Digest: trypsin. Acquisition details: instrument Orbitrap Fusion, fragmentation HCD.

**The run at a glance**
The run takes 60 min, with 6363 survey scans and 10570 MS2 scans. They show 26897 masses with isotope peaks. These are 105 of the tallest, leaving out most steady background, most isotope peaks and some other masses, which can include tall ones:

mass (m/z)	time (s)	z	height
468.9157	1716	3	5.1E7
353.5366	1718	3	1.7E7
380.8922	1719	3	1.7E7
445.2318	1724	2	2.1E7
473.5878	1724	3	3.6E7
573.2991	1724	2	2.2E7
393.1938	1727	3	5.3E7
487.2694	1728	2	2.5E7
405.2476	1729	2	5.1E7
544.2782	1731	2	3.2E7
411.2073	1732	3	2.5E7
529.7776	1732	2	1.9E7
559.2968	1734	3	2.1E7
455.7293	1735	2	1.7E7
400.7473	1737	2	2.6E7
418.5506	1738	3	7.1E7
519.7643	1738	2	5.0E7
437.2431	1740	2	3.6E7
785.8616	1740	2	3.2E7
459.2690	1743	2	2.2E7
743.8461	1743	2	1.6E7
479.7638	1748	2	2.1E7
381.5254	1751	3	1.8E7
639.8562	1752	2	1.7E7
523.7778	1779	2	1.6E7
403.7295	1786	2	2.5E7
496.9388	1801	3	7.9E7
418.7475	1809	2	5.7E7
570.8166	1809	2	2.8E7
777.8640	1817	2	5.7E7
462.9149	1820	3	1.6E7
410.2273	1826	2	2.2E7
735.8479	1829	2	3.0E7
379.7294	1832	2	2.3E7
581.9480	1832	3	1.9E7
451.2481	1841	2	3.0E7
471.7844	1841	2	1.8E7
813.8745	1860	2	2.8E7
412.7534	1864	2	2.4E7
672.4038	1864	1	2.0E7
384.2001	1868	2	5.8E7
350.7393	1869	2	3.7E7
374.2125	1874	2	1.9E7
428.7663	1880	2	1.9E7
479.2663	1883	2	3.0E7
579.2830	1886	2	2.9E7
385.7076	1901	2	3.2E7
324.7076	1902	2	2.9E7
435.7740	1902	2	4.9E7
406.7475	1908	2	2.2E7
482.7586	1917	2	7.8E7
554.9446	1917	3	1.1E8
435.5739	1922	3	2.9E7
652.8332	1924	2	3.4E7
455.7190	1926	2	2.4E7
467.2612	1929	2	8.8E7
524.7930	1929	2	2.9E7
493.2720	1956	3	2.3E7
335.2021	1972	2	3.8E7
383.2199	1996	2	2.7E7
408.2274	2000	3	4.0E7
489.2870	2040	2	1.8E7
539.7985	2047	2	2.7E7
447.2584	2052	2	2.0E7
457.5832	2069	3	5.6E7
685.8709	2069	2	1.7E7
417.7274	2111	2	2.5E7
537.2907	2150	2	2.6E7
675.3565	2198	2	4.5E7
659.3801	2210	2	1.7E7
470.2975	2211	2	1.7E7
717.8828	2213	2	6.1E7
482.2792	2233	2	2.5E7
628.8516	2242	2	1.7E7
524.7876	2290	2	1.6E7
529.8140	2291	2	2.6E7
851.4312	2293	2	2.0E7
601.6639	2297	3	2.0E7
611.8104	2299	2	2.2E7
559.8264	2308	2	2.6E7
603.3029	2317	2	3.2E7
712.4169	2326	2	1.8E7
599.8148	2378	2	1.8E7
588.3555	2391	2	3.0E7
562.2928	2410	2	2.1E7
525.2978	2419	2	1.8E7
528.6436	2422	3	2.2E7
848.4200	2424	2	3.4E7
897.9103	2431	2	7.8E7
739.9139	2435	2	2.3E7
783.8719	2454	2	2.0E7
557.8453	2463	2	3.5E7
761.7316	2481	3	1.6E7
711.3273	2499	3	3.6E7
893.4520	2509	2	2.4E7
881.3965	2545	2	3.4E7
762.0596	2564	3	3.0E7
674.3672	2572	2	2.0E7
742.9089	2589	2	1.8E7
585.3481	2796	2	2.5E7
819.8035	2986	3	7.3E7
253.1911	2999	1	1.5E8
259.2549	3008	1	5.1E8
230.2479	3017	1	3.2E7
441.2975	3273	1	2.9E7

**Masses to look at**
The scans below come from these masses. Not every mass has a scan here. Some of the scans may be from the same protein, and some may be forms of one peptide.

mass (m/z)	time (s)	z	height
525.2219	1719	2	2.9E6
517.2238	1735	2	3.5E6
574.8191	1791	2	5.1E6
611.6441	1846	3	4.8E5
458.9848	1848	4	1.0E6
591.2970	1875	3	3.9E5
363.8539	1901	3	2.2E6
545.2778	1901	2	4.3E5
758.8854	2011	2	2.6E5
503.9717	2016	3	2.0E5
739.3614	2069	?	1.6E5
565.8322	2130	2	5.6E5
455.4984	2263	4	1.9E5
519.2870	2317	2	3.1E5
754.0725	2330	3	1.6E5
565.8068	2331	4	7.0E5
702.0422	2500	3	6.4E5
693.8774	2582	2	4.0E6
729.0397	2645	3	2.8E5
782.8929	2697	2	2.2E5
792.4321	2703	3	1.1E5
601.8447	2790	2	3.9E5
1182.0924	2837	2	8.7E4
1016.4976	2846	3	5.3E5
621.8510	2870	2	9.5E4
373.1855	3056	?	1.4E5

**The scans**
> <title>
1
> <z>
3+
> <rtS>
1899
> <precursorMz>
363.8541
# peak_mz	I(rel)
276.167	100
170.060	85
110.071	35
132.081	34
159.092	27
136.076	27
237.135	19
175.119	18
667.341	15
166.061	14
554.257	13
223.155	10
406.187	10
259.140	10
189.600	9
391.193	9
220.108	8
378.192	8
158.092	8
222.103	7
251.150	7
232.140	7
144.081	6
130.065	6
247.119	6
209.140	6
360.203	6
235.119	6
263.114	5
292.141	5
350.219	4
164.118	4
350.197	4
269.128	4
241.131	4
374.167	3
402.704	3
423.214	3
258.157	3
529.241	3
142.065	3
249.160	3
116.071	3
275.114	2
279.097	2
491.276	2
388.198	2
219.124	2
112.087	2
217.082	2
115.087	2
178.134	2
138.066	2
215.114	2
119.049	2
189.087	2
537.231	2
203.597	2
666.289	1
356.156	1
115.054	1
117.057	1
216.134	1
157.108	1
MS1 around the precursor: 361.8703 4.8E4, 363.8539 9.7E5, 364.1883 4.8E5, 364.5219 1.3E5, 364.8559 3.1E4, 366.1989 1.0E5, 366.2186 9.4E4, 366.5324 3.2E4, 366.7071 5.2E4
Suggested sequence: WVHLYDTR (firm, 99%)
Source protein: Carbonic anhydrase (BVRB_7g179200, A0A0J8B744)
Peaks accounted for:
* 110.071 = imm. H
* 112.087 = imm. R-NH3
* 136.076 = imm. Y
* 157.108 = y1-H2O
* 158.092 = y1-NH3
* 159.092 = imm. W
* 175.119 = y1
* 189.087 = internal DT-CO
* 209.140 = internal VH-CO
* 217.082 = internal DT
* 223.155 = internal HL-CO
* 237.135 = internal VH
* 251.150 = internal HL
* 258.157 = a2
* 259.140 = y2-NH3
* 276.167 = y2
* 279.097 = internal YD
* 350.219 = internal VHL
* 374.167 = y3-NH3
* 391.193 = y3
* 402.704 = y6++
* 423.214 = b3
* 529.241 = internal HLYD
* 537.231 = y4-NH3
* 554.257 = y4
* 667.341 = y5

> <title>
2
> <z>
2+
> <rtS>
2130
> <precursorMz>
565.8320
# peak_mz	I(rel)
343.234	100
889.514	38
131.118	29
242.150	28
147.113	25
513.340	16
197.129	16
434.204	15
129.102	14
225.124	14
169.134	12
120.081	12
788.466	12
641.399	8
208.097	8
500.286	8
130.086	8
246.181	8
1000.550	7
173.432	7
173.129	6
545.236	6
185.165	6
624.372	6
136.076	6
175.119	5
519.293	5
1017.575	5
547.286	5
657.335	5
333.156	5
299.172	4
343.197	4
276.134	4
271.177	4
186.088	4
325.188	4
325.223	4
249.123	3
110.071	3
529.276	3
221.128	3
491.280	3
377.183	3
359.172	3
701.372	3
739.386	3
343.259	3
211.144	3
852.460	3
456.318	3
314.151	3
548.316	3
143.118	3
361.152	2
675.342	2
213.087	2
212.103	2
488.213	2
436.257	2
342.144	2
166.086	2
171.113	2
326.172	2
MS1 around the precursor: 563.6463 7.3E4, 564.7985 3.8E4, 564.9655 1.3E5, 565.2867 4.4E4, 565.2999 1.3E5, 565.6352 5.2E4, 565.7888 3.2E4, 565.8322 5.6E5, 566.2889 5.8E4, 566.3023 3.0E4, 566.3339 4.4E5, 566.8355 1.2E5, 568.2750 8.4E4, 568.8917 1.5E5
Suggested sequence: IQTFQGIPVK (firm, 99%)
Source protein: RCC1-like domain-containing protein (BVRB_4g097290, A0A0J8BD98)
Peaks accounted for:
* 120.081 = imm. F
* 129.102 = y1-H2O
* 130.086 = y1-NH3
* 143.118 = internal GI-CO
* 147.113 = y1
* 169.134 = internal PV-CO
* 171.113 = internal GI
* 186.088 = internal QG
* 197.129 = internal PV
* 211.144 = internal IP
* 221.128 = internal TF-CO
* 225.124 = b2-NH3
* 242.150 = b2
* 246.181 = y2
* 249.123 = internal TF
* 276.134 = internal FQ
* 299.172 = internal QGI
* 325.188 = b3-H2O
* 325.223 = y3-H2O
* 326.172 = b3-NH3
* 333.156 = internal FQG
* 343.197 = b3
* 343.234 = y3
* 359.172 = internal QTF-H2O
* 377.183 = internal QTF
* 434.204 = internal TFQG
* 436.257 = y8-H2O++
* 456.318 = y4
* 500.286 = y9-H2O++
* 513.340 = y5
* 624.372 = y6-NH3
* 641.399 = y6
* 657.335 = b6-H2O
* 675.342 = b6
* 788.466 = y7
* 889.514 = y8
* 1000.550 = y9-NH3
* 1017.575 = y9

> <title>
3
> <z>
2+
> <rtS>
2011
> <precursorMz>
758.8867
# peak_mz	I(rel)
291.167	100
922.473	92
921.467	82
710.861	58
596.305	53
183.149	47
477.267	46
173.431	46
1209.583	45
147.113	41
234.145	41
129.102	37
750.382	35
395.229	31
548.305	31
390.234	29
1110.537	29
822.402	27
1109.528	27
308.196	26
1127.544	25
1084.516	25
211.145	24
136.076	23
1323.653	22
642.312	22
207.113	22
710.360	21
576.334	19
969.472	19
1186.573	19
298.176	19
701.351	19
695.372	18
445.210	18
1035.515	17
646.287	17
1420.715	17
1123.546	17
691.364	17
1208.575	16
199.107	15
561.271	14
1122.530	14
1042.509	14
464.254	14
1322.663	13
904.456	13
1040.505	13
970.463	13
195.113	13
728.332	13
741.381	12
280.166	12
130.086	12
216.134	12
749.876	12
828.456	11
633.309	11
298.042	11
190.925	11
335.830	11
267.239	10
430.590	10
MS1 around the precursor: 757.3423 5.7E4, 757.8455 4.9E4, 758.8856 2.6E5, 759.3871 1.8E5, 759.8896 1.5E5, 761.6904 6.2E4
Suggested sequence: PPLSSNPEFASVGSK (firm, 99%)
Source protein: Dehydroascorbate reductase (BVRB_2g046040, A0A0J8E851)
Peaks accounted for:
* 129.102 = y1-H2O
* 130.086 = y1-NH3
* 147.113 = y1
* 183.149 = internal PL-CO
* 195.113 = b2
* 211.145 = internal PL
* 216.134 = y2-H2O
* 234.145 = y2
* 280.166 = internal PLS-H2O
* 291.167 = y3
* 298.176 = internal PLS
* 308.196 = b3
* 390.234 = y4
* 395.229 = b4
* 445.210 = internal PEFA
* 464.254 = b5-H2O
* 477.267 = y5
* 548.305 = y6
* 596.305 = b6
* 695.372 = y7
* 701.351 = y14-H2O++
* 710.360 = y14++
* 749.876 = parent-H2O++
* 750.382 = parent-NH3++
* 822.402 = b8
* 921.467 = y9
* 922.473 = y9 isotope
* 969.472 = b9
* 1035.515 = y10
* 1040.505 = b10
* 1109.528 = b11-H2O
* 1110.537 = b11-H2O isotope
* 1127.544 = b11
* 1209.583 = y12
* 1322.663 = y13

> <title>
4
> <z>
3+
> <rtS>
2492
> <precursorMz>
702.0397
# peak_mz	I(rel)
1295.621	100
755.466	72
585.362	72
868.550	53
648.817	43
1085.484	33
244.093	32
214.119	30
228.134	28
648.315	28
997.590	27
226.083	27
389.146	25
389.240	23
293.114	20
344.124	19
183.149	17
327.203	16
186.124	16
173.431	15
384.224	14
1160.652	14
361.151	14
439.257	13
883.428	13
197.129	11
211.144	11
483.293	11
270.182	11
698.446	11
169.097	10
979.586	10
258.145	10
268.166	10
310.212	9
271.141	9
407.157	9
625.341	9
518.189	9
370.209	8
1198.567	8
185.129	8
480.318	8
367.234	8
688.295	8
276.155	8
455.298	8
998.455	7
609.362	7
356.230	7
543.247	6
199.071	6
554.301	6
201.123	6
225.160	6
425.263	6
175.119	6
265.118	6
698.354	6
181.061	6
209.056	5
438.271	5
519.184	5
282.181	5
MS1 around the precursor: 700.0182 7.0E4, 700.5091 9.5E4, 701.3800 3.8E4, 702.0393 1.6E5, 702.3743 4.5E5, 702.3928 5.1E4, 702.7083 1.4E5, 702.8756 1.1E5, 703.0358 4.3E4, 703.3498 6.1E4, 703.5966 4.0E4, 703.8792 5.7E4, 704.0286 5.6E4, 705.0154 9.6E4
Suggested sequence: GGVLGVINVPISDEEAEHLR (firm, 99%)
Source protein: L-lactate dehydrogenase (BVRB_5g122810, A0A0J8BA87)
Peaks accounted for:
* 175.119 = y1
* 186.124 = a3
* 214.119 = b3
* 270.182 = internal GVL
* 310.212 = internal VPI
* 327.203 = b4
* 356.230 = a5
* 384.224 = b5
* 425.263 = y3
* 455.298 = a6
* 483.293 = b6
* 543.247 = y9++
* 554.301 = y4
* 625.341 = y5
* 648.315 = y11++
* 648.817 = y11++ isotope
* 883.428 = y7
* 998.455 = y8
* 1085.484 = y9
* 1198.567 = y10
* 1295.621 = y11

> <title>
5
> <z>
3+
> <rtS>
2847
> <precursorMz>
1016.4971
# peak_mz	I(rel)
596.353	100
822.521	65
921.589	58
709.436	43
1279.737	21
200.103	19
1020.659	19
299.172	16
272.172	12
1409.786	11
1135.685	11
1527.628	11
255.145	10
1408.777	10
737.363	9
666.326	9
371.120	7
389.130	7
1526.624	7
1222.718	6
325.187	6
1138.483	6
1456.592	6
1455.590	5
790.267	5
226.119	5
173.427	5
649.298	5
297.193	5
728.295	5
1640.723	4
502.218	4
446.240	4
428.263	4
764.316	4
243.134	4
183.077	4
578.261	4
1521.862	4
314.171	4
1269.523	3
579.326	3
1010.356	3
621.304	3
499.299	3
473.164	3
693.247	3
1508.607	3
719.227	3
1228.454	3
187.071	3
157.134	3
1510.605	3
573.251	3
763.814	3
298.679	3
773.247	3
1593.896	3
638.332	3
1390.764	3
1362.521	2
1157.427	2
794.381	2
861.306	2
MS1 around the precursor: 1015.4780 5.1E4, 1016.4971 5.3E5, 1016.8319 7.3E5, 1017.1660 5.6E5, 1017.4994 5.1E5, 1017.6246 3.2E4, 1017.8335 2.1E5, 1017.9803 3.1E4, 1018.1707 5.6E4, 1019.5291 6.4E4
Suggested sequence: no reliable match

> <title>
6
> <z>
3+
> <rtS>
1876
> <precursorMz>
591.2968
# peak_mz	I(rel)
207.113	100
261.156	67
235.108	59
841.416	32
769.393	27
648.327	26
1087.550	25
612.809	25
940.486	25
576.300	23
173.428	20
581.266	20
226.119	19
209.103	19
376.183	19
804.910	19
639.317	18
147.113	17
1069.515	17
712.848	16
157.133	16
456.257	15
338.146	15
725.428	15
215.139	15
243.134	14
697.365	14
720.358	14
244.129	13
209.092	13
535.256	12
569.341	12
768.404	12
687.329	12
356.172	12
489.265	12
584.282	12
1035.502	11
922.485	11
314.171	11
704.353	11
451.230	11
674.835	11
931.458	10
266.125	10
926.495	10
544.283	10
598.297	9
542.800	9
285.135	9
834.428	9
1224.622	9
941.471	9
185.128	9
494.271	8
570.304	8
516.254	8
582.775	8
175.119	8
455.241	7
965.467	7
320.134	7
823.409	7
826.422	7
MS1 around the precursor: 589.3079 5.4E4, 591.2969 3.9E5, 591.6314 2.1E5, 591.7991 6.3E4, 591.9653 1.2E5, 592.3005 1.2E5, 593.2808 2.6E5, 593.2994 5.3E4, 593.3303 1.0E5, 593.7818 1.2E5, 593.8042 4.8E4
Suggested sequence: YALEAHFVHQSLDNK (firm, 99%)
Source protein: Carbonic anhydrase (BVRB_7g179200, A0A0J8B744)
Peaks accounted for:
* 147.113 = y1
* 157.133 = internal AL-CO
* 185.128 = internal AL
* 207.113 = a2
* 209.103 = internal AH
* 215.139 = internal LE-CO
* 235.108 = b2
* 243.134 = internal LE
* 244.129 = y2-NH3
* 261.156 = y2
* 266.125 = internal HQ
* 285.135 = internal HF
* 314.171 = internal ALE
* 320.134 = internal EAH-H2O
* 338.146 = internal EAH
* 356.172 = internal AHF
* 376.183 = y3
* 451.230 = internal LEAH
* 455.241 = internal AHFV
* 489.265 = y4
* 544.283 = y9++
* 576.300 = y5
* 612.809 = y10++
* 639.317 = y11-H2O++
* 648.327 = y11++
* 687.329 = y6-NH3
* 704.353 = y6
* 712.848 = y12++
* 769.393 = y13++
* 804.910 = y14++
* 823.409 = y7-H2O
* 841.416 = y7
* 931.458 = b8
* 940.486 = y8
* 1087.550 = y9
* 1224.622 = y10

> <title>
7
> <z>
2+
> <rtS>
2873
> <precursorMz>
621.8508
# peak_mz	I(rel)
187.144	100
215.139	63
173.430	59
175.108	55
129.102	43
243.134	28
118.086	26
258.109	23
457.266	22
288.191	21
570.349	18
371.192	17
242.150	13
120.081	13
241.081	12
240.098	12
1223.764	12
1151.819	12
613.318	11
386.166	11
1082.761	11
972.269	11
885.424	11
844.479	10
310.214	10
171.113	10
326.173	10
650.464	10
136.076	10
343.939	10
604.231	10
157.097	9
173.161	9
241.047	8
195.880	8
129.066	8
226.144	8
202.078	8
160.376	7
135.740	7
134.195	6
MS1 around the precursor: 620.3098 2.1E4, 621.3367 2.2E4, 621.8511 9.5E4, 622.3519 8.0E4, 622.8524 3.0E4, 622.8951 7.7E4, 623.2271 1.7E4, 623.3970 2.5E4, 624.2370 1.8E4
Suggested sequence: TILELQEQLGV (good, 95%)
Source protein: L-lactate dehydrogenase (BVRB_5g122810, A0A0J8BA87)
Peaks accounted for:
* 118.086 = y1
* 157.097 = y2-H2O
* 171.113 = internal LG
* 175.108 = y2
* 187.144 = a2
* 215.139 = b2
* 240.098 = internal QE-H2O
* 242.150 = internal LQ
* 243.134 = internal LE
* 258.109 = internal QE
* 288.191 = y3
* 310.214 = b3-H2O
* 371.192 = internal ELQ
* 386.166 = internal QEQ
* 457.266 = b4
* 570.349 = b5

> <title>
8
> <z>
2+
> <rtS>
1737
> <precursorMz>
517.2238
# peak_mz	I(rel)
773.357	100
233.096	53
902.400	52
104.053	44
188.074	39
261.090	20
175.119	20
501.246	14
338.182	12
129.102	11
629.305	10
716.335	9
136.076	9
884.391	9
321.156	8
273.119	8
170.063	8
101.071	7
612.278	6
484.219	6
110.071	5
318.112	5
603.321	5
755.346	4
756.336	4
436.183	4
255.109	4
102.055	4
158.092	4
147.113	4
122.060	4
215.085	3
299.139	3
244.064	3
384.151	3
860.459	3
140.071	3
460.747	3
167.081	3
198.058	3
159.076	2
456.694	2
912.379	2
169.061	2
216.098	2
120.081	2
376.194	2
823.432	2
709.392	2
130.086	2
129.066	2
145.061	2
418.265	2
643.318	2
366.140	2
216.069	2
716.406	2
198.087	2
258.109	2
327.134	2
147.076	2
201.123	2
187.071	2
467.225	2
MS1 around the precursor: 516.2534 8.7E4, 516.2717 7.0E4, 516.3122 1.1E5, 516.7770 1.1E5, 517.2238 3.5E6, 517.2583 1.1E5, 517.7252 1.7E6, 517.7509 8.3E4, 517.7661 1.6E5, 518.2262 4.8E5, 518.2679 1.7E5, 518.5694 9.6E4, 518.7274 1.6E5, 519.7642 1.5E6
Suggested sequence: MEGSQYYR (firm, 99%)
Source protein: Carbonic anhydrase (BVRB_7g179200, A0A0J8B744)
Peaks accounted for:
* 101.071 = imm. Q
* 102.055 = imm. E
* 104.053 = imm. M
* 136.076 = imm. Y
* 145.061 = internal GS
* 158.092 = y1-NH3
* 159.076 = internal EG-CO
* 169.061 = internal EG-H2O
* 175.119 = y1
* 187.071 = internal EG
* 198.087 = internal SQ-H2O
* 216.098 = internal SQ
* 233.096 = a2
* 255.109 = internal GSQ-H2O
* 261.090 = b2
* 273.119 = internal GSQ
* 299.139 = internal YY-CO
* 318.112 = b3
* 321.156 = y2-NH3
* 327.134 = internal YY
* 338.182 = y2
* 436.183 = internal GSQY
* 484.219 = y3-NH3
* 501.246 = y3
* 612.278 = y4-NH3
* 629.305 = y4
* 716.335 = y5
* 755.346 = y6-H2O
* 756.336 = y6-NH3
* 773.357 = y6
* 884.391 = y7-H2O
* 902.400 = y7

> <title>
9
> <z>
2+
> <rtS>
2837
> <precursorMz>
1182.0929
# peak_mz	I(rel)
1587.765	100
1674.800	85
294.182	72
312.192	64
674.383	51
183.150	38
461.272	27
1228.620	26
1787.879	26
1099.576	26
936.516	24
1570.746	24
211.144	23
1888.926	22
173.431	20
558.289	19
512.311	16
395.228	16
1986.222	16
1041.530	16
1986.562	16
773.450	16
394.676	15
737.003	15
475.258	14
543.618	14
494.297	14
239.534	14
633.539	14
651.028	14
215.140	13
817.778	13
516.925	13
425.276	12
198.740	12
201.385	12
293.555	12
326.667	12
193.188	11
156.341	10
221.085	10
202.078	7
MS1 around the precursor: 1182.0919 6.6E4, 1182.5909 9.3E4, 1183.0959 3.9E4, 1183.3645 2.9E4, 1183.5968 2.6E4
Suggested sequence: unidentified

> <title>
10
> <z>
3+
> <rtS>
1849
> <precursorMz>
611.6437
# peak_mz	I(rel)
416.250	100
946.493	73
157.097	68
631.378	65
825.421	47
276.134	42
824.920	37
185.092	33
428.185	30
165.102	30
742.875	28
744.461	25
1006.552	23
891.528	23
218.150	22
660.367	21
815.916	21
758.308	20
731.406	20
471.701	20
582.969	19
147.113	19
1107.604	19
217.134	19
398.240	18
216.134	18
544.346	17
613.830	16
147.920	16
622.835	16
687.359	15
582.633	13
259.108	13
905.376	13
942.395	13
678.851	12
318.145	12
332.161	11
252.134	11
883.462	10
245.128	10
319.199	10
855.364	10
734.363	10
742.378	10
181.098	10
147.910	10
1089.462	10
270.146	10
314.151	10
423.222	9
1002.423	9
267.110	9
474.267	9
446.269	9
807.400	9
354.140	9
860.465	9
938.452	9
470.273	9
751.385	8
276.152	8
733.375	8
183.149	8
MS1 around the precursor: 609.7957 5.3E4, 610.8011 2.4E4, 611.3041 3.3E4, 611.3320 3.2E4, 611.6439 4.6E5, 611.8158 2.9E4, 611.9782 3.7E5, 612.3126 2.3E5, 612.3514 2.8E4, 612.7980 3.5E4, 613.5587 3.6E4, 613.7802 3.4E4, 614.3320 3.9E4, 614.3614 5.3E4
Suggested sequence: SPFQEHTDFLSKPTAK (firm, 99%)
Source protein: Small ribosomal subunit protein uS5 (BVRB_004290, A0A0J8B3V6)
Peaks accounted for:
* 147.113 = y1
* 157.097 = a2
* 185.092 = b2
* 216.134 = internal SK
* 217.134 = internal PF-CO
* 218.150 = y2
* 245.128 = internal PF
* 252.134 = internal PTA-H2O
* 267.110 = internal EH
* 270.146 = internal PTA
* 276.134 = internal FQ
* 314.151 = b3-H2O
* 319.199 = y3
* 332.161 = b3
* 354.140 = internal HTD
* 398.240 = y4-H2O
* 416.250 = y4
* 446.269 = y8++
* 471.701 = b8++
* 544.346 = y5
* 582.633 = y15+++
* 582.969 = y15+++ isotope
* 613.830 = y11-H2O++
* 622.835 = y11++
* 631.378 = y6
* 687.359 = y12++
* 742.378 = y13-H2O++
* 742.875 = y13-NH3++
* 744.461 = y7
* 751.385 = y13++
* 815.916 = y14-H2O++
* 824.920 = y14++
* 825.421 = y14++ isotope
* 891.528 = y8
* 942.395 = b8
* 1006.552 = y9
* 1089.462 = b9
* 1107.604 = y10

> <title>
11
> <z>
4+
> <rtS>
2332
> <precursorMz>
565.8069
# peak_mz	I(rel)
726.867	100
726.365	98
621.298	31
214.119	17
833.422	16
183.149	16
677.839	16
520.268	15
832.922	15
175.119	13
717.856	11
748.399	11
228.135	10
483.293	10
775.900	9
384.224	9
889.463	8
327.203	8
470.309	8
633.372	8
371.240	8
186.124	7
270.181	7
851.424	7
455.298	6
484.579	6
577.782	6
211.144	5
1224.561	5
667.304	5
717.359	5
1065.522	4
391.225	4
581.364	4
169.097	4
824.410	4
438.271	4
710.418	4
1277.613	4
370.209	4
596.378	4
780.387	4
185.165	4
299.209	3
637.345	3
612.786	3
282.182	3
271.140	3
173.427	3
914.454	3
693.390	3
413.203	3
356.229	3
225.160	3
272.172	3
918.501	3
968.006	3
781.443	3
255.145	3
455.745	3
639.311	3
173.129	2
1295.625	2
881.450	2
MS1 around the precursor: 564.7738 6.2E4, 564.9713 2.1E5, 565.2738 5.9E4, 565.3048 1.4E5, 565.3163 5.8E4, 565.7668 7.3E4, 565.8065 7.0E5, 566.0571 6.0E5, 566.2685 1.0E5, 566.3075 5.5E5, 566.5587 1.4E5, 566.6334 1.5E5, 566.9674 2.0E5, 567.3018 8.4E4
Compared with scan 4, the neutral mass is about 156.10 Da heavier. Shared peaks include scan 4's b3, b4, b5, b6 and y1. Moved by the same mass, divided by the ion's charge: scan 4's y3 to 581.364 (y4 here), y5 to 781.443 (y6 here), y9++ to 621.298 (y10++ here), y11++ to 726.365 (y12++ here).
Suggested sequence: GGVLGVINVPISDEEAEHLRR (firm, 99%)
Source protein: L-lactate dehydrogenase (BVRB_5g122810, A0A0J8BA87)
Peaks accounted for:
* 175.119 = y1
* 183.149 = internal PI-CO
* 186.124 = a3
* 211.144 = internal PI
* 214.119 = b3
* 228.135 = internal IN
* 270.181 = internal GVL
* 299.209 = a4
* 327.203 = b4
* 356.229 = a5
* 384.224 = b5
* 391.225 = y6++
* 413.203 = internal PISD
* 455.298 = a6
* 455.745 = y7++
* 483.293 = b6
* 484.579 = y12+++
* 520.268 = y8++
* 577.782 = y9++
* 581.364 = y4
* 596.378 = b7
* 612.786 = y10-NH3++
* 621.298 = y10++
* 677.839 = y11++
* 693.390 = b8-NH3
* 710.418 = b8
* 717.359 = y12-H2O++
* 717.856 = y12-NH3++
* 726.365 = y12++
* 726.867 = y12++ isotope
* 775.900 = y13++
* 781.443 = y6
* 824.410 = y14-NH3++
* 832.922 = y14++
* 833.422 = y14++ isotope
* 889.463 = y15++
* 1224.561 = y10-NH3

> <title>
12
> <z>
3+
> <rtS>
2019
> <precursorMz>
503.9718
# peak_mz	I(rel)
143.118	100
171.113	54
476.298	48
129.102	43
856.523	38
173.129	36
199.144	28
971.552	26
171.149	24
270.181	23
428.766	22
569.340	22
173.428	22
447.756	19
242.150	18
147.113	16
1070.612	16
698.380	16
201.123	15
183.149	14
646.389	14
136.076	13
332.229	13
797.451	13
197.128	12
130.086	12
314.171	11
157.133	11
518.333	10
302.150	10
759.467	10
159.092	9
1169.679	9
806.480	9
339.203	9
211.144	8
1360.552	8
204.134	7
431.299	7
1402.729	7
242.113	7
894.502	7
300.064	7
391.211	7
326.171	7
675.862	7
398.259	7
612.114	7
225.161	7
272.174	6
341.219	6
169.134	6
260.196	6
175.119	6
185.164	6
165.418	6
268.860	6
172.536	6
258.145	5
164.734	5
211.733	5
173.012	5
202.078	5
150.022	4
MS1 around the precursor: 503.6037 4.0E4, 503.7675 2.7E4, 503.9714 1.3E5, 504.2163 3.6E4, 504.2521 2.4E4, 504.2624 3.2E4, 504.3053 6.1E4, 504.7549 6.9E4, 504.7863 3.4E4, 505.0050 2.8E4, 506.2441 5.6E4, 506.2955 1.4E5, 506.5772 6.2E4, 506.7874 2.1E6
Suggested sequence: AVAVVVDPIQSVKGK (firm, 99%)
Peaks accounted for:
* 129.102 = y1-H2O
* 130.086 = y1-NH3
* 143.118 = a2
* 147.113 = y1
* 171.113 = b2
* 171.149 = internal VV-CO
* 183.149 = internal PI-CO
* 199.144 = internal VV
* 204.134 = y2
* 211.144 = internal PI
* 242.150 = b3
* 270.181 = internal VAV
* 314.171 = internal VVD
* 326.171 = internal DPI
* 332.229 = y3
* 339.203 = internal PIQ
* 341.219 = b4
* 428.766 = y8++
* 431.299 = y4
* 518.333 = y5
* 646.389 = y6
* 759.467 = y7
* 856.523 = y8
* 971.552 = y9
* 1070.612 = y10
* 1169.679 = y11

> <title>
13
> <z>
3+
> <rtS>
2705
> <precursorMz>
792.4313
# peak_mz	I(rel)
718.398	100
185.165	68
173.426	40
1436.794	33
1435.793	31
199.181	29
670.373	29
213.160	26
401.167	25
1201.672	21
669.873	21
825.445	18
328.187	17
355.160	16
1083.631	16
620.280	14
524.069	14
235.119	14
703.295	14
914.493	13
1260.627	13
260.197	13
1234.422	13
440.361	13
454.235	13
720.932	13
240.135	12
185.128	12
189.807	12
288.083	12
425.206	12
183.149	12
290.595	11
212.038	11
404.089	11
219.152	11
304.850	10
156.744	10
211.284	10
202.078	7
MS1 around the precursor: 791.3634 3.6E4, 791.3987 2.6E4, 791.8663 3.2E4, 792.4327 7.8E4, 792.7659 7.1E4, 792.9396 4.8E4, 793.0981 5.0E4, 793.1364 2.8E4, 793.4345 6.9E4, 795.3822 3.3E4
Suggested sequence: VLDN(deam)GLLVDPHEQQSIATALLK (good, 90%)
Source protein: Probable sucrose-phosphate synthase (SPS, P49031)
Peaks accounted for:
* 185.128 = internal IA
* 185.165 = a2
* 213.160 = b2
* 235.119 = internal PH
* 260.197 = y2
* 288.083 = internal DN(deam)G
* 328.187 = b3
* 401.167 = internal LDN(deam)G
* 425.206 = b4-H2O
* 620.280 = internal PHEQQ
* 669.873 = y12++
* 670.373 = y12++ isotope
* 718.398 = y13++
* 825.445 = y15++
* 1201.672 = y11
* 1435.793 = y13
* 1436.794 = y13 isotope

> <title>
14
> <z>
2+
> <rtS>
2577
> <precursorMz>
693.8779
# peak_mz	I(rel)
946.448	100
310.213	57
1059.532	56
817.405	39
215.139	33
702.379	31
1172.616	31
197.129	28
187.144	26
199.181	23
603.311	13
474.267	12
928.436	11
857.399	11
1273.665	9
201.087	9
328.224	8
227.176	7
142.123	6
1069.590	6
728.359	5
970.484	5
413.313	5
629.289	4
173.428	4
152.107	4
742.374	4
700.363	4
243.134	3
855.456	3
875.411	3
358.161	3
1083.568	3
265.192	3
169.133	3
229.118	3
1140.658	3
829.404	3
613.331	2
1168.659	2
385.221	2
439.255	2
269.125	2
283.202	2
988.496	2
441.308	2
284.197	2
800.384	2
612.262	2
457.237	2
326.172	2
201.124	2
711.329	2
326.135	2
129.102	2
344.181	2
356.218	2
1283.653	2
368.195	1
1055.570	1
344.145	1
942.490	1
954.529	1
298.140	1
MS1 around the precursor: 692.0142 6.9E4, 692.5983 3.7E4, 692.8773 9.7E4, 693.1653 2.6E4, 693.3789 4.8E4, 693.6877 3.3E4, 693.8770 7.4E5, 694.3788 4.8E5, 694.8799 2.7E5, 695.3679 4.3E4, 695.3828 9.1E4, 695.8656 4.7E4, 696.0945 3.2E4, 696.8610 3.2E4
Suggested sequence: LTLIEDVERVEA (firm, 99%)
Source protein: Small ribosomal subunit protein uS5 (BVRB_004290, A0A0J8B3V6)
Peaks accounted for:
* 187.144 = a2
* 197.129 = b2-H2O
* 199.181 = internal LI-CO
* 201.087 = y2-H2O
* 201.124 = internal VE-CO
* 215.139 = b2
* 227.176 = internal LI
* 229.118 = internal VE
* 243.134 = internal IE
* 310.213 = b3-H2O
* 326.135 = internal EDV-H2O
* 328.224 = b3
* 344.145 = internal EDV
* 356.218 = internal LIE
* 358.161 = internal IED
* 385.221 = internal VER
* 413.313 = a4
* 441.308 = b4
* 457.237 = y4-NH3
* 474.267 = y4
* 603.311 = y5
* 702.379 = y6
* 800.384 = y7-NH3
* 817.405 = y7
* 928.436 = y8-H2O
* 946.448 = y8
* 1059.532 = y9
* 1069.590 = b9
* 1140.658 = a10
* 1168.659 = b10
* 1172.616 = y10
* 1273.665 = y11

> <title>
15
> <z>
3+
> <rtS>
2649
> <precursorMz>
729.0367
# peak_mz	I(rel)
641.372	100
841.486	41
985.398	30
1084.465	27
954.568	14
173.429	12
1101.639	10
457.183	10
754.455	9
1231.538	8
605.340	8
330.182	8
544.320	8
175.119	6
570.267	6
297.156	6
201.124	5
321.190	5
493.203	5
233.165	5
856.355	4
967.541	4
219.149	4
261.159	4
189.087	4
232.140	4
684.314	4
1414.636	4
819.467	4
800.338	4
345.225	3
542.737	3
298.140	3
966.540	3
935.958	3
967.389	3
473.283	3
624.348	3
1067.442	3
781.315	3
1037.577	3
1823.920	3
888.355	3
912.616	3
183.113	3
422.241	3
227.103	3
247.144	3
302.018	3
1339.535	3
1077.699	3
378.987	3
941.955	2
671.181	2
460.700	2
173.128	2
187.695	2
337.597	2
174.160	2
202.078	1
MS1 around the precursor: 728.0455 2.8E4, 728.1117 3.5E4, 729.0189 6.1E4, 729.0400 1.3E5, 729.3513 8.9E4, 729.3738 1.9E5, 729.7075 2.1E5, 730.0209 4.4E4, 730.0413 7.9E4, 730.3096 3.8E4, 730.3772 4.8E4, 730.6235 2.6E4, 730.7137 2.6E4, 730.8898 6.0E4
Suggested sequence: GFHDINDGEVFLSLPAQIGR (firm, 99%)
Source protein: L-lactate dehydrogenase (BVRB_5g122810, A0A0J8BA87)
Peaks accounted for:
* 173.128 = internal LS-CO
* 175.119 = y1
* 183.113 = internal LS-H2O
* 201.124 = internal LS
* 219.149 = internal VF-CO
* 232.140 = y2
* 233.165 = internal FL-CO
* 247.144 = internal VF
* 261.159 = internal FL
* 297.156 = internal PAQ
* 321.190 = y6++
* 345.225 = y3
* 457.183 = b4
* 473.283 = y4
* 493.203 = b9++
* 542.737 = b10++
* 544.320 = y5
* 570.267 = b5
* 624.348 = y6-NH3
* 641.372 = y6
* 684.314 = b6
* 754.455 = y7
* 841.486 = y8
* 856.355 = b8
* 954.568 = y9
* 967.389 = b9-H2O
* 985.398 = b9
* 1067.442 = b10-NH3
* 1084.465 = b10
* 1101.639 = y10
* 1231.538 = b11
* 1414.636 = b13-NH3
Likely also present: DTVGQYESHMAFTLPGLYR/3 at m/z 729.02, with y5 605.340, y7 819.467, y8 966.540, y9 1037.577

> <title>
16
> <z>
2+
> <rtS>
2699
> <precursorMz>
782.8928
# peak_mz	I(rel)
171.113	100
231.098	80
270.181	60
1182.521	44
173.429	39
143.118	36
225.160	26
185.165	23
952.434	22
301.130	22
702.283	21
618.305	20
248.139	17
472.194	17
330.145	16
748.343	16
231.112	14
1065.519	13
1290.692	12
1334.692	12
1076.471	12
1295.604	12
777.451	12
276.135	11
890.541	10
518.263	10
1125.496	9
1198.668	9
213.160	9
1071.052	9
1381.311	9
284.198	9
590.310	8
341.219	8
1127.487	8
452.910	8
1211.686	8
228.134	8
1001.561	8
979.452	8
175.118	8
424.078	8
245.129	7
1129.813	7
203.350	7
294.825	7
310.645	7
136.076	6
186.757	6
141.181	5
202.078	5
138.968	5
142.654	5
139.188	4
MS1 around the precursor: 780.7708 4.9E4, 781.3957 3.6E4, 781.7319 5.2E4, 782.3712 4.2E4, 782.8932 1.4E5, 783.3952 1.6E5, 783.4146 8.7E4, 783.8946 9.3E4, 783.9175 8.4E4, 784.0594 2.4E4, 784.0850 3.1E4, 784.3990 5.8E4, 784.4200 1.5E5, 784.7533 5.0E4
Suggested sequence: VAVIGFLYHYGNPD (good, 90%)
Source protein: Carbonic anhydrase (BVRB_7g179200, A0A0J8B744)
Peaks accounted for:
* 136.076 = imm. Y
* 143.118 = a2
* 171.113 = b2
* 185.165 = internal VI-CO
* 213.160 = internal VI
* 231.098 = y2
* 270.181 = b3
* 284.198 = internal AVI
* 301.130 = internal YH
* 341.219 = internal AVIG
* 472.194 = internal HYGN
* 702.283 = y6
* 1125.496 = y9
* 1182.521 = y10
* 1295.604 = y11
* 1334.692 = b12

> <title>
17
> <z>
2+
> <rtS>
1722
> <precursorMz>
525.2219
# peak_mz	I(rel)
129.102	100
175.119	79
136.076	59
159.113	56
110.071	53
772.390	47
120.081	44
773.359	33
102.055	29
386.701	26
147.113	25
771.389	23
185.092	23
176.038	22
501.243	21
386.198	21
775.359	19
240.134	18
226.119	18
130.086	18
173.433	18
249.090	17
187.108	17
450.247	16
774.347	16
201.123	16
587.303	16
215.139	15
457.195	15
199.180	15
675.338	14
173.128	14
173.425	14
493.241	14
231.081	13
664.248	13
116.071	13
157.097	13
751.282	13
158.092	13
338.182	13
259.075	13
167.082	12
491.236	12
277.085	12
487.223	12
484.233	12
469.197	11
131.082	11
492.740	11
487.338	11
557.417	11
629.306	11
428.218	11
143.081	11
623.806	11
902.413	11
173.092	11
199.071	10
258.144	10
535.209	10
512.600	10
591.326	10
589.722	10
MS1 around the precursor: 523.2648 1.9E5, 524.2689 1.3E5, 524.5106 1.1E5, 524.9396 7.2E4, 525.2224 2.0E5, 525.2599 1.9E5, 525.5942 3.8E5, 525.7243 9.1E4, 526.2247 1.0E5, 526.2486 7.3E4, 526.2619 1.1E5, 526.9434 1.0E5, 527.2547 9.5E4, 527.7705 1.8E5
Compared with scan 8, this peptide measures about 16.00 Da heavier. The peaks in common include that scan's y1, y2, y3, y4, y6 and y7. Shifted by that mass: that scan's b2 to 277.085.
Suggested sequence: M(ox)EGSQYYR (firm, 99%)
Source protein: Carbonic anhydrase (BVRB_7g179200, A0A0J8B744)
Peaks accounted for:
* 102.055 = imm. E
* 136.076 = imm. Y
* 158.092 = y1-NH3
* 175.119 = y1
* 249.090 = a2
* 259.075 = b2-H2O
* 277.085 = b2
* 338.182 = y2
* 501.243 = y3
* 629.306 = y4
* 773.359 = y6
* 902.413 = y7

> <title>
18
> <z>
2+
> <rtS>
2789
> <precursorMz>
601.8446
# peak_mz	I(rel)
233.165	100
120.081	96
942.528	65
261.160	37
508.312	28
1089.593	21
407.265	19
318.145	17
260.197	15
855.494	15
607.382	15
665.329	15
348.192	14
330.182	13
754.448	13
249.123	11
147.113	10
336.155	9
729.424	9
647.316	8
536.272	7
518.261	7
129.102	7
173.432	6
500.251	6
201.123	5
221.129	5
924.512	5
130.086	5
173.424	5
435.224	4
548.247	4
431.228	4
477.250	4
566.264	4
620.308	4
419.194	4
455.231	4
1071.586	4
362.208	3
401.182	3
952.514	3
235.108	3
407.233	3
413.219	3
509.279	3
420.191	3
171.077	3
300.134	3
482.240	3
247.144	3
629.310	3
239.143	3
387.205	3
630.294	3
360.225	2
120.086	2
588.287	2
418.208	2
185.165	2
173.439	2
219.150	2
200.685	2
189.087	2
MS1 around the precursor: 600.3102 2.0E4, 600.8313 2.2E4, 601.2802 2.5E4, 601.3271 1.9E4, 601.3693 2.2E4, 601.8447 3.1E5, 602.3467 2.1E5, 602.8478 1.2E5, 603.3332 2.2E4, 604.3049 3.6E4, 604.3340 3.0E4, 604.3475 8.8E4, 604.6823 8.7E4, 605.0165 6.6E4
Suggested sequence: IFSTFVTFLK (firm, 99%)
Source protein: Dehydroascorbate reductase (BVRB_2g046040, A0A0J8E851)
Peaks accounted for:
* 120.081 = imm. F
* 129.102 = y1-H2O
* 130.086 = y1-NH3
* 147.113 = y1
* 171.077 = internal ST-H2O
* 189.087 = internal ST
* 201.123 = internal VT
* 219.150 = internal FV-CO
* 221.129 = internal TF-CO
* 233.165 = a2
* 235.108 = internal FS
* 247.144 = internal FV
* 249.123 = internal TF
* 260.197 = y2
* 261.160 = b2
* 318.145 = internal FST-H2O
* 330.182 = b3-H2O
* 336.155 = internal FST
* 348.192 = b3
* 362.208 = internal TFL
* 407.265 = y3
* 431.228 = b4-H2O
* 435.224 = internal STFV
* 508.312 = y4
* 607.382 = y5
* 754.448 = y6
* 855.494 = y7
* 924.512 = y8-H2O
* 942.528 = y8
* 1071.586 = y9-H2O
* 1089.593 = y9

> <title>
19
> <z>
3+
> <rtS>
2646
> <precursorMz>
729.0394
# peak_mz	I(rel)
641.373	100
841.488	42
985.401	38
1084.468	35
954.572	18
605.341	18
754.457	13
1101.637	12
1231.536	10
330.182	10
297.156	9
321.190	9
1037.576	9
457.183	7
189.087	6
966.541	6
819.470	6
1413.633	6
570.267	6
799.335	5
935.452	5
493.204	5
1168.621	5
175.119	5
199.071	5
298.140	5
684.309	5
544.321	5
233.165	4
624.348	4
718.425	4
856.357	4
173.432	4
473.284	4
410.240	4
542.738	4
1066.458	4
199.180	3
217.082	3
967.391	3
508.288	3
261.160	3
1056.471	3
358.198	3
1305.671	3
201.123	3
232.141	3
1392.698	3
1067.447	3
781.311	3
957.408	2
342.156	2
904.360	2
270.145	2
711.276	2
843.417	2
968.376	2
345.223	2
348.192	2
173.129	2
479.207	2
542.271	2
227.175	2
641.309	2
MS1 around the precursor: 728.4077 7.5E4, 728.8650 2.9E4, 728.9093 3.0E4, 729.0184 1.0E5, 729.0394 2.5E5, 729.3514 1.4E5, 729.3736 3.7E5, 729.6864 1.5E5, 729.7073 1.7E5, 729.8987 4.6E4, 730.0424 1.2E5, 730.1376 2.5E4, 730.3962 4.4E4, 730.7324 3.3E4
The same precursor as scan 15 and at about the same time. The peaks in common include that scan's y4, y5, y6, y6++, y7, y8, y9 and y10.
Suggested sequence: GFHDINDGEVFLSLPAQIGR (firm, 99%)
Source protein: L-lactate dehydrogenase (BVRB_5g122810, A0A0J8BA87)
Peaks accounted for:
* 173.129 = internal LS-CO
* 175.119 = y1
* 201.123 = internal LS
* 232.141 = y2
* 233.165 = internal FL-CO
* 261.160 = internal FL
* 297.156 = internal PAQ
* 321.190 = y6++
* 330.182 = internal FLS-H2O
* 342.156 = b3
* 345.223 = y3
* 348.192 = internal FLS
* 410.240 = internal LPAQ
* 457.183 = b4
* 473.284 = y4
* 493.204 = b9++
* 542.271 = a5
* 542.738 = b10++
* 544.321 = y5
* 570.267 = b5
* 624.348 = y6-NH3
* 641.373 = y6
* 684.309 = b6
* 754.457 = y7
* 799.335 = b7
* 841.488 = y8
* 856.357 = b8
* 954.572 = y9
* 957.408 = a9
* 967.391 = b9-H2O
* 968.376 = b9-NH3
* 985.401 = b9
* 1056.471 = a10
* 1066.458 = b10-H2O
* 1067.447 = b10-NH3
* 1084.468 = b10
* 1101.637 = y10
* 1231.536 = b11
* 1413.633 = b13-H2O
Likely also present: DTVGQYESHMAFTLPGLYR/3 at m/z 729.02, with b2 217.082, y4 508.288, y5 605.341, y6 718.425, y7 819.470, y8 966.541, y9 1037.576, y10 1168.621, y11 1305.671

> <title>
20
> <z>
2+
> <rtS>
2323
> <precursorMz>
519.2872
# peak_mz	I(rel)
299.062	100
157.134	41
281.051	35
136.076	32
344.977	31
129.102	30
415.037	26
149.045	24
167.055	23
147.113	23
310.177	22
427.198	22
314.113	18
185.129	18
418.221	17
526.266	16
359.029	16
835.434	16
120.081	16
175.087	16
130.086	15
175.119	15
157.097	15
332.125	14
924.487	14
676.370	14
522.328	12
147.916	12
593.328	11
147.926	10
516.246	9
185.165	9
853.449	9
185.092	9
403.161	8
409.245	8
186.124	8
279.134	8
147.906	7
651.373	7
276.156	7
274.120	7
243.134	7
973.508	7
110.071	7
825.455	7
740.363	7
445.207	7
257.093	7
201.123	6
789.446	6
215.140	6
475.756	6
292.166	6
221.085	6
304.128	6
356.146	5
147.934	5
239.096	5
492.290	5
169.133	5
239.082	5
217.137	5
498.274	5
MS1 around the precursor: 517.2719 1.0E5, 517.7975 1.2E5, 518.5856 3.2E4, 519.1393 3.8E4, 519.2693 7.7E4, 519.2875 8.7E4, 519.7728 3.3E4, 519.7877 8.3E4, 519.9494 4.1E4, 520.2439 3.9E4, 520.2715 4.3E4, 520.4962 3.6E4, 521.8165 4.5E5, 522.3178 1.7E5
Suggested sequence: LSWELVYK (firm, 98%)
Source protein: glutathione transferase (BVRB_008080, A0A0J8B382)
Peaks accounted for:
* 129.102 = y1-H2O
* 130.086 = y1-NH3
* 136.076 = imm. Y
* 147.113 = y1
* 201.123 = b2
* 292.166 = y2-H2O
* 310.177 = y2
* 409.245 = y3
* 516.246 = b4
* 522.328 = y4
* 651.373 = y5
* 924.487 = y7

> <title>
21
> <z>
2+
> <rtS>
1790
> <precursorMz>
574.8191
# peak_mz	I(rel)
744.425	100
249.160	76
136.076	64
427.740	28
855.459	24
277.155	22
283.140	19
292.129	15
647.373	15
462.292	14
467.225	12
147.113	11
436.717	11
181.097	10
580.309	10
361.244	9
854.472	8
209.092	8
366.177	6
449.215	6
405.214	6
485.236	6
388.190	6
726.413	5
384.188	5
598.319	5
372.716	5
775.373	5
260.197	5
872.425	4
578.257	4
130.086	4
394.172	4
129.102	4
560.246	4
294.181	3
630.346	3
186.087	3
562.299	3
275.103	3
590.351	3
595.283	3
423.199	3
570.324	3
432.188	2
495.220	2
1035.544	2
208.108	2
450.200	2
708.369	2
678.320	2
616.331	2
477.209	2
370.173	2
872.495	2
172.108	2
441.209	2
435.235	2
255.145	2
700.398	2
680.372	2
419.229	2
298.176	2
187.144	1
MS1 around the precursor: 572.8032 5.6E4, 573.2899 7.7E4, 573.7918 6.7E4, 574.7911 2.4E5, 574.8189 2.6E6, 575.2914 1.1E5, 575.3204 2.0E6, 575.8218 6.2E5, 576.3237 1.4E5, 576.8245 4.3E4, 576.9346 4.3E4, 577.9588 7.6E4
Suggested sequence: LYQPGQTTIK (firm, 99%)
Source protein: Carbonic anhydrase (BVRB_7g179200, A0A0J8B744)
Peaks accounted for:
* 129.102 = y1-H2O
* 130.086 = y1-NH3
* 136.076 = imm. Y
* 147.113 = y1
* 186.087 = internal GQ
* 249.160 = a2
* 260.197 = y2
* 277.155 = b2
* 283.140 = internal QPG
* 292.129 = internal YQ
* 361.244 = y3
* 372.716 = y7++
* 384.188 = internal PGQT
* 388.190 = b3-NH3
* 405.214 = b3
* 427.740 = y8-H2O++
* 462.292 = y4
* 485.236 = b4-NH3
* 590.351 = y5
* 598.319 = internal PGQTTI
* 630.346 = y6-NH3
* 647.373 = y6
* 726.413 = y7-H2O
* 744.425 = y7
* 854.472 = y8-H2O
* 855.459 = y8-NH3
* 1035.544 = y9

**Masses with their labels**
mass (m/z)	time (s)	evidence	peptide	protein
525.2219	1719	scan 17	M(ox)EGSQYYR	Carbonic anhydrase (A0A0J8B744)
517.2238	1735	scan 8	MEGSQYYR	Carbonic anhydrase (A0A0J8B744)
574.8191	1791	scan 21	LYQPGQTTIK	Carbonic anhydrase (A0A0J8B744)
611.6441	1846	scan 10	SPFQEHTDFLSKPTAK	Small ribosomal subunit protein uS5 (A0A0J8B3V6)
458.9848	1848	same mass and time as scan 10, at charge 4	SPFQEHTDFLSKPTAK	Small ribosomal subunit protein uS5 (A0A0J8B3V6)
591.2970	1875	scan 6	YALEAHFVHQSLDNK	Carbonic anhydrase (A0A0J8B744)
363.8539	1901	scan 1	WVHLYDTR	Carbonic anhydrase (A0A0J8B744)
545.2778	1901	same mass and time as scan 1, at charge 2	WVHLYDTR	Carbonic anhydrase (A0A0J8B744)
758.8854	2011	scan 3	PPLSSNPEFASVGSK	Dehydroascorbate reductase (A0A0J8E851)
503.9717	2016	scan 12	AVAVVVDPIQSVKGK	-
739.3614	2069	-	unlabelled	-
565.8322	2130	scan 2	IQTFQGIPVK	RCC1-like domain-containing protein (A0A0J8BD98)
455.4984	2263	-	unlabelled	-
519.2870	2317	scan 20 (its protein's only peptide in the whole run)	LSWELVYK	glutathione transferase (A0A0J8B382) (rests on one peptide)
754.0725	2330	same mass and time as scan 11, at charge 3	GGVLGVINVPISDEEAEHLRR	L-lactate dehydrogenase (A0A0J8BA87)
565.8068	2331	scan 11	GGVLGVINVPISDEEAEHLRR	L-lactate dehydrogenase (A0A0J8BA87)
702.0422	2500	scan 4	GGVLGVINVPISDEEAEHLR	L-lactate dehydrogenase (A0A0J8BA87)
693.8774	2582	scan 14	LTLIEDVERVEA	Small ribosomal subunit protein uS5 (A0A0J8B3V6)
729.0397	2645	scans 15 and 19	GFHDINDGEVFLSLPAQIGR	L-lactate dehydrogenase (A0A0J8BA87)
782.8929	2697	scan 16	VAVIGFLYHYGNPD	Carbonic anhydrase (A0A0J8B744)
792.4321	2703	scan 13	VLDN(deam)GLLVDPHEQQSIATALLK	SPS
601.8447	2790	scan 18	IFSTFVTFLK	Dehydroascorbate reductase (A0A0J8E851)
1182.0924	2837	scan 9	unlabelled	-
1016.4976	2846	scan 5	unlabelled	-
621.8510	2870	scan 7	TILELQEQLGV	L-lactate dehydrogenase (A0A0J8BA87)
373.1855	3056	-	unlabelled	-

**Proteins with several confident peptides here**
- Scans 1, 6, 8, 16, 17 and 21: 5 peptides of Carbonic anhydrase (BVRB_7g179200, A0A0J8B744). These scans cover residues 88-97, 141-169, 200-207 and 262-269 of its 285 residues.
- Scans 3 and 18: 2 peptides of Dehydroascorbate reductase (BVRB_2g046040, A0A0J8E851). These scans cover residues 87-111 of its 212 residues.
- Scans 4, 7, 11, 15 and 19: 4 peptides of L-lactate dehydrogenase (BVRB_5g122810, A0A0J8BA87). These scans cover residues 296-336 and 340-350 of its 350 residues.
- Scans 10 and 14: 2 peptides of Small ribosomal subunit protein uS5 (BVRB_004290, A0A0J8B3V6). These scans cover residues 249-276 of its 276 residues.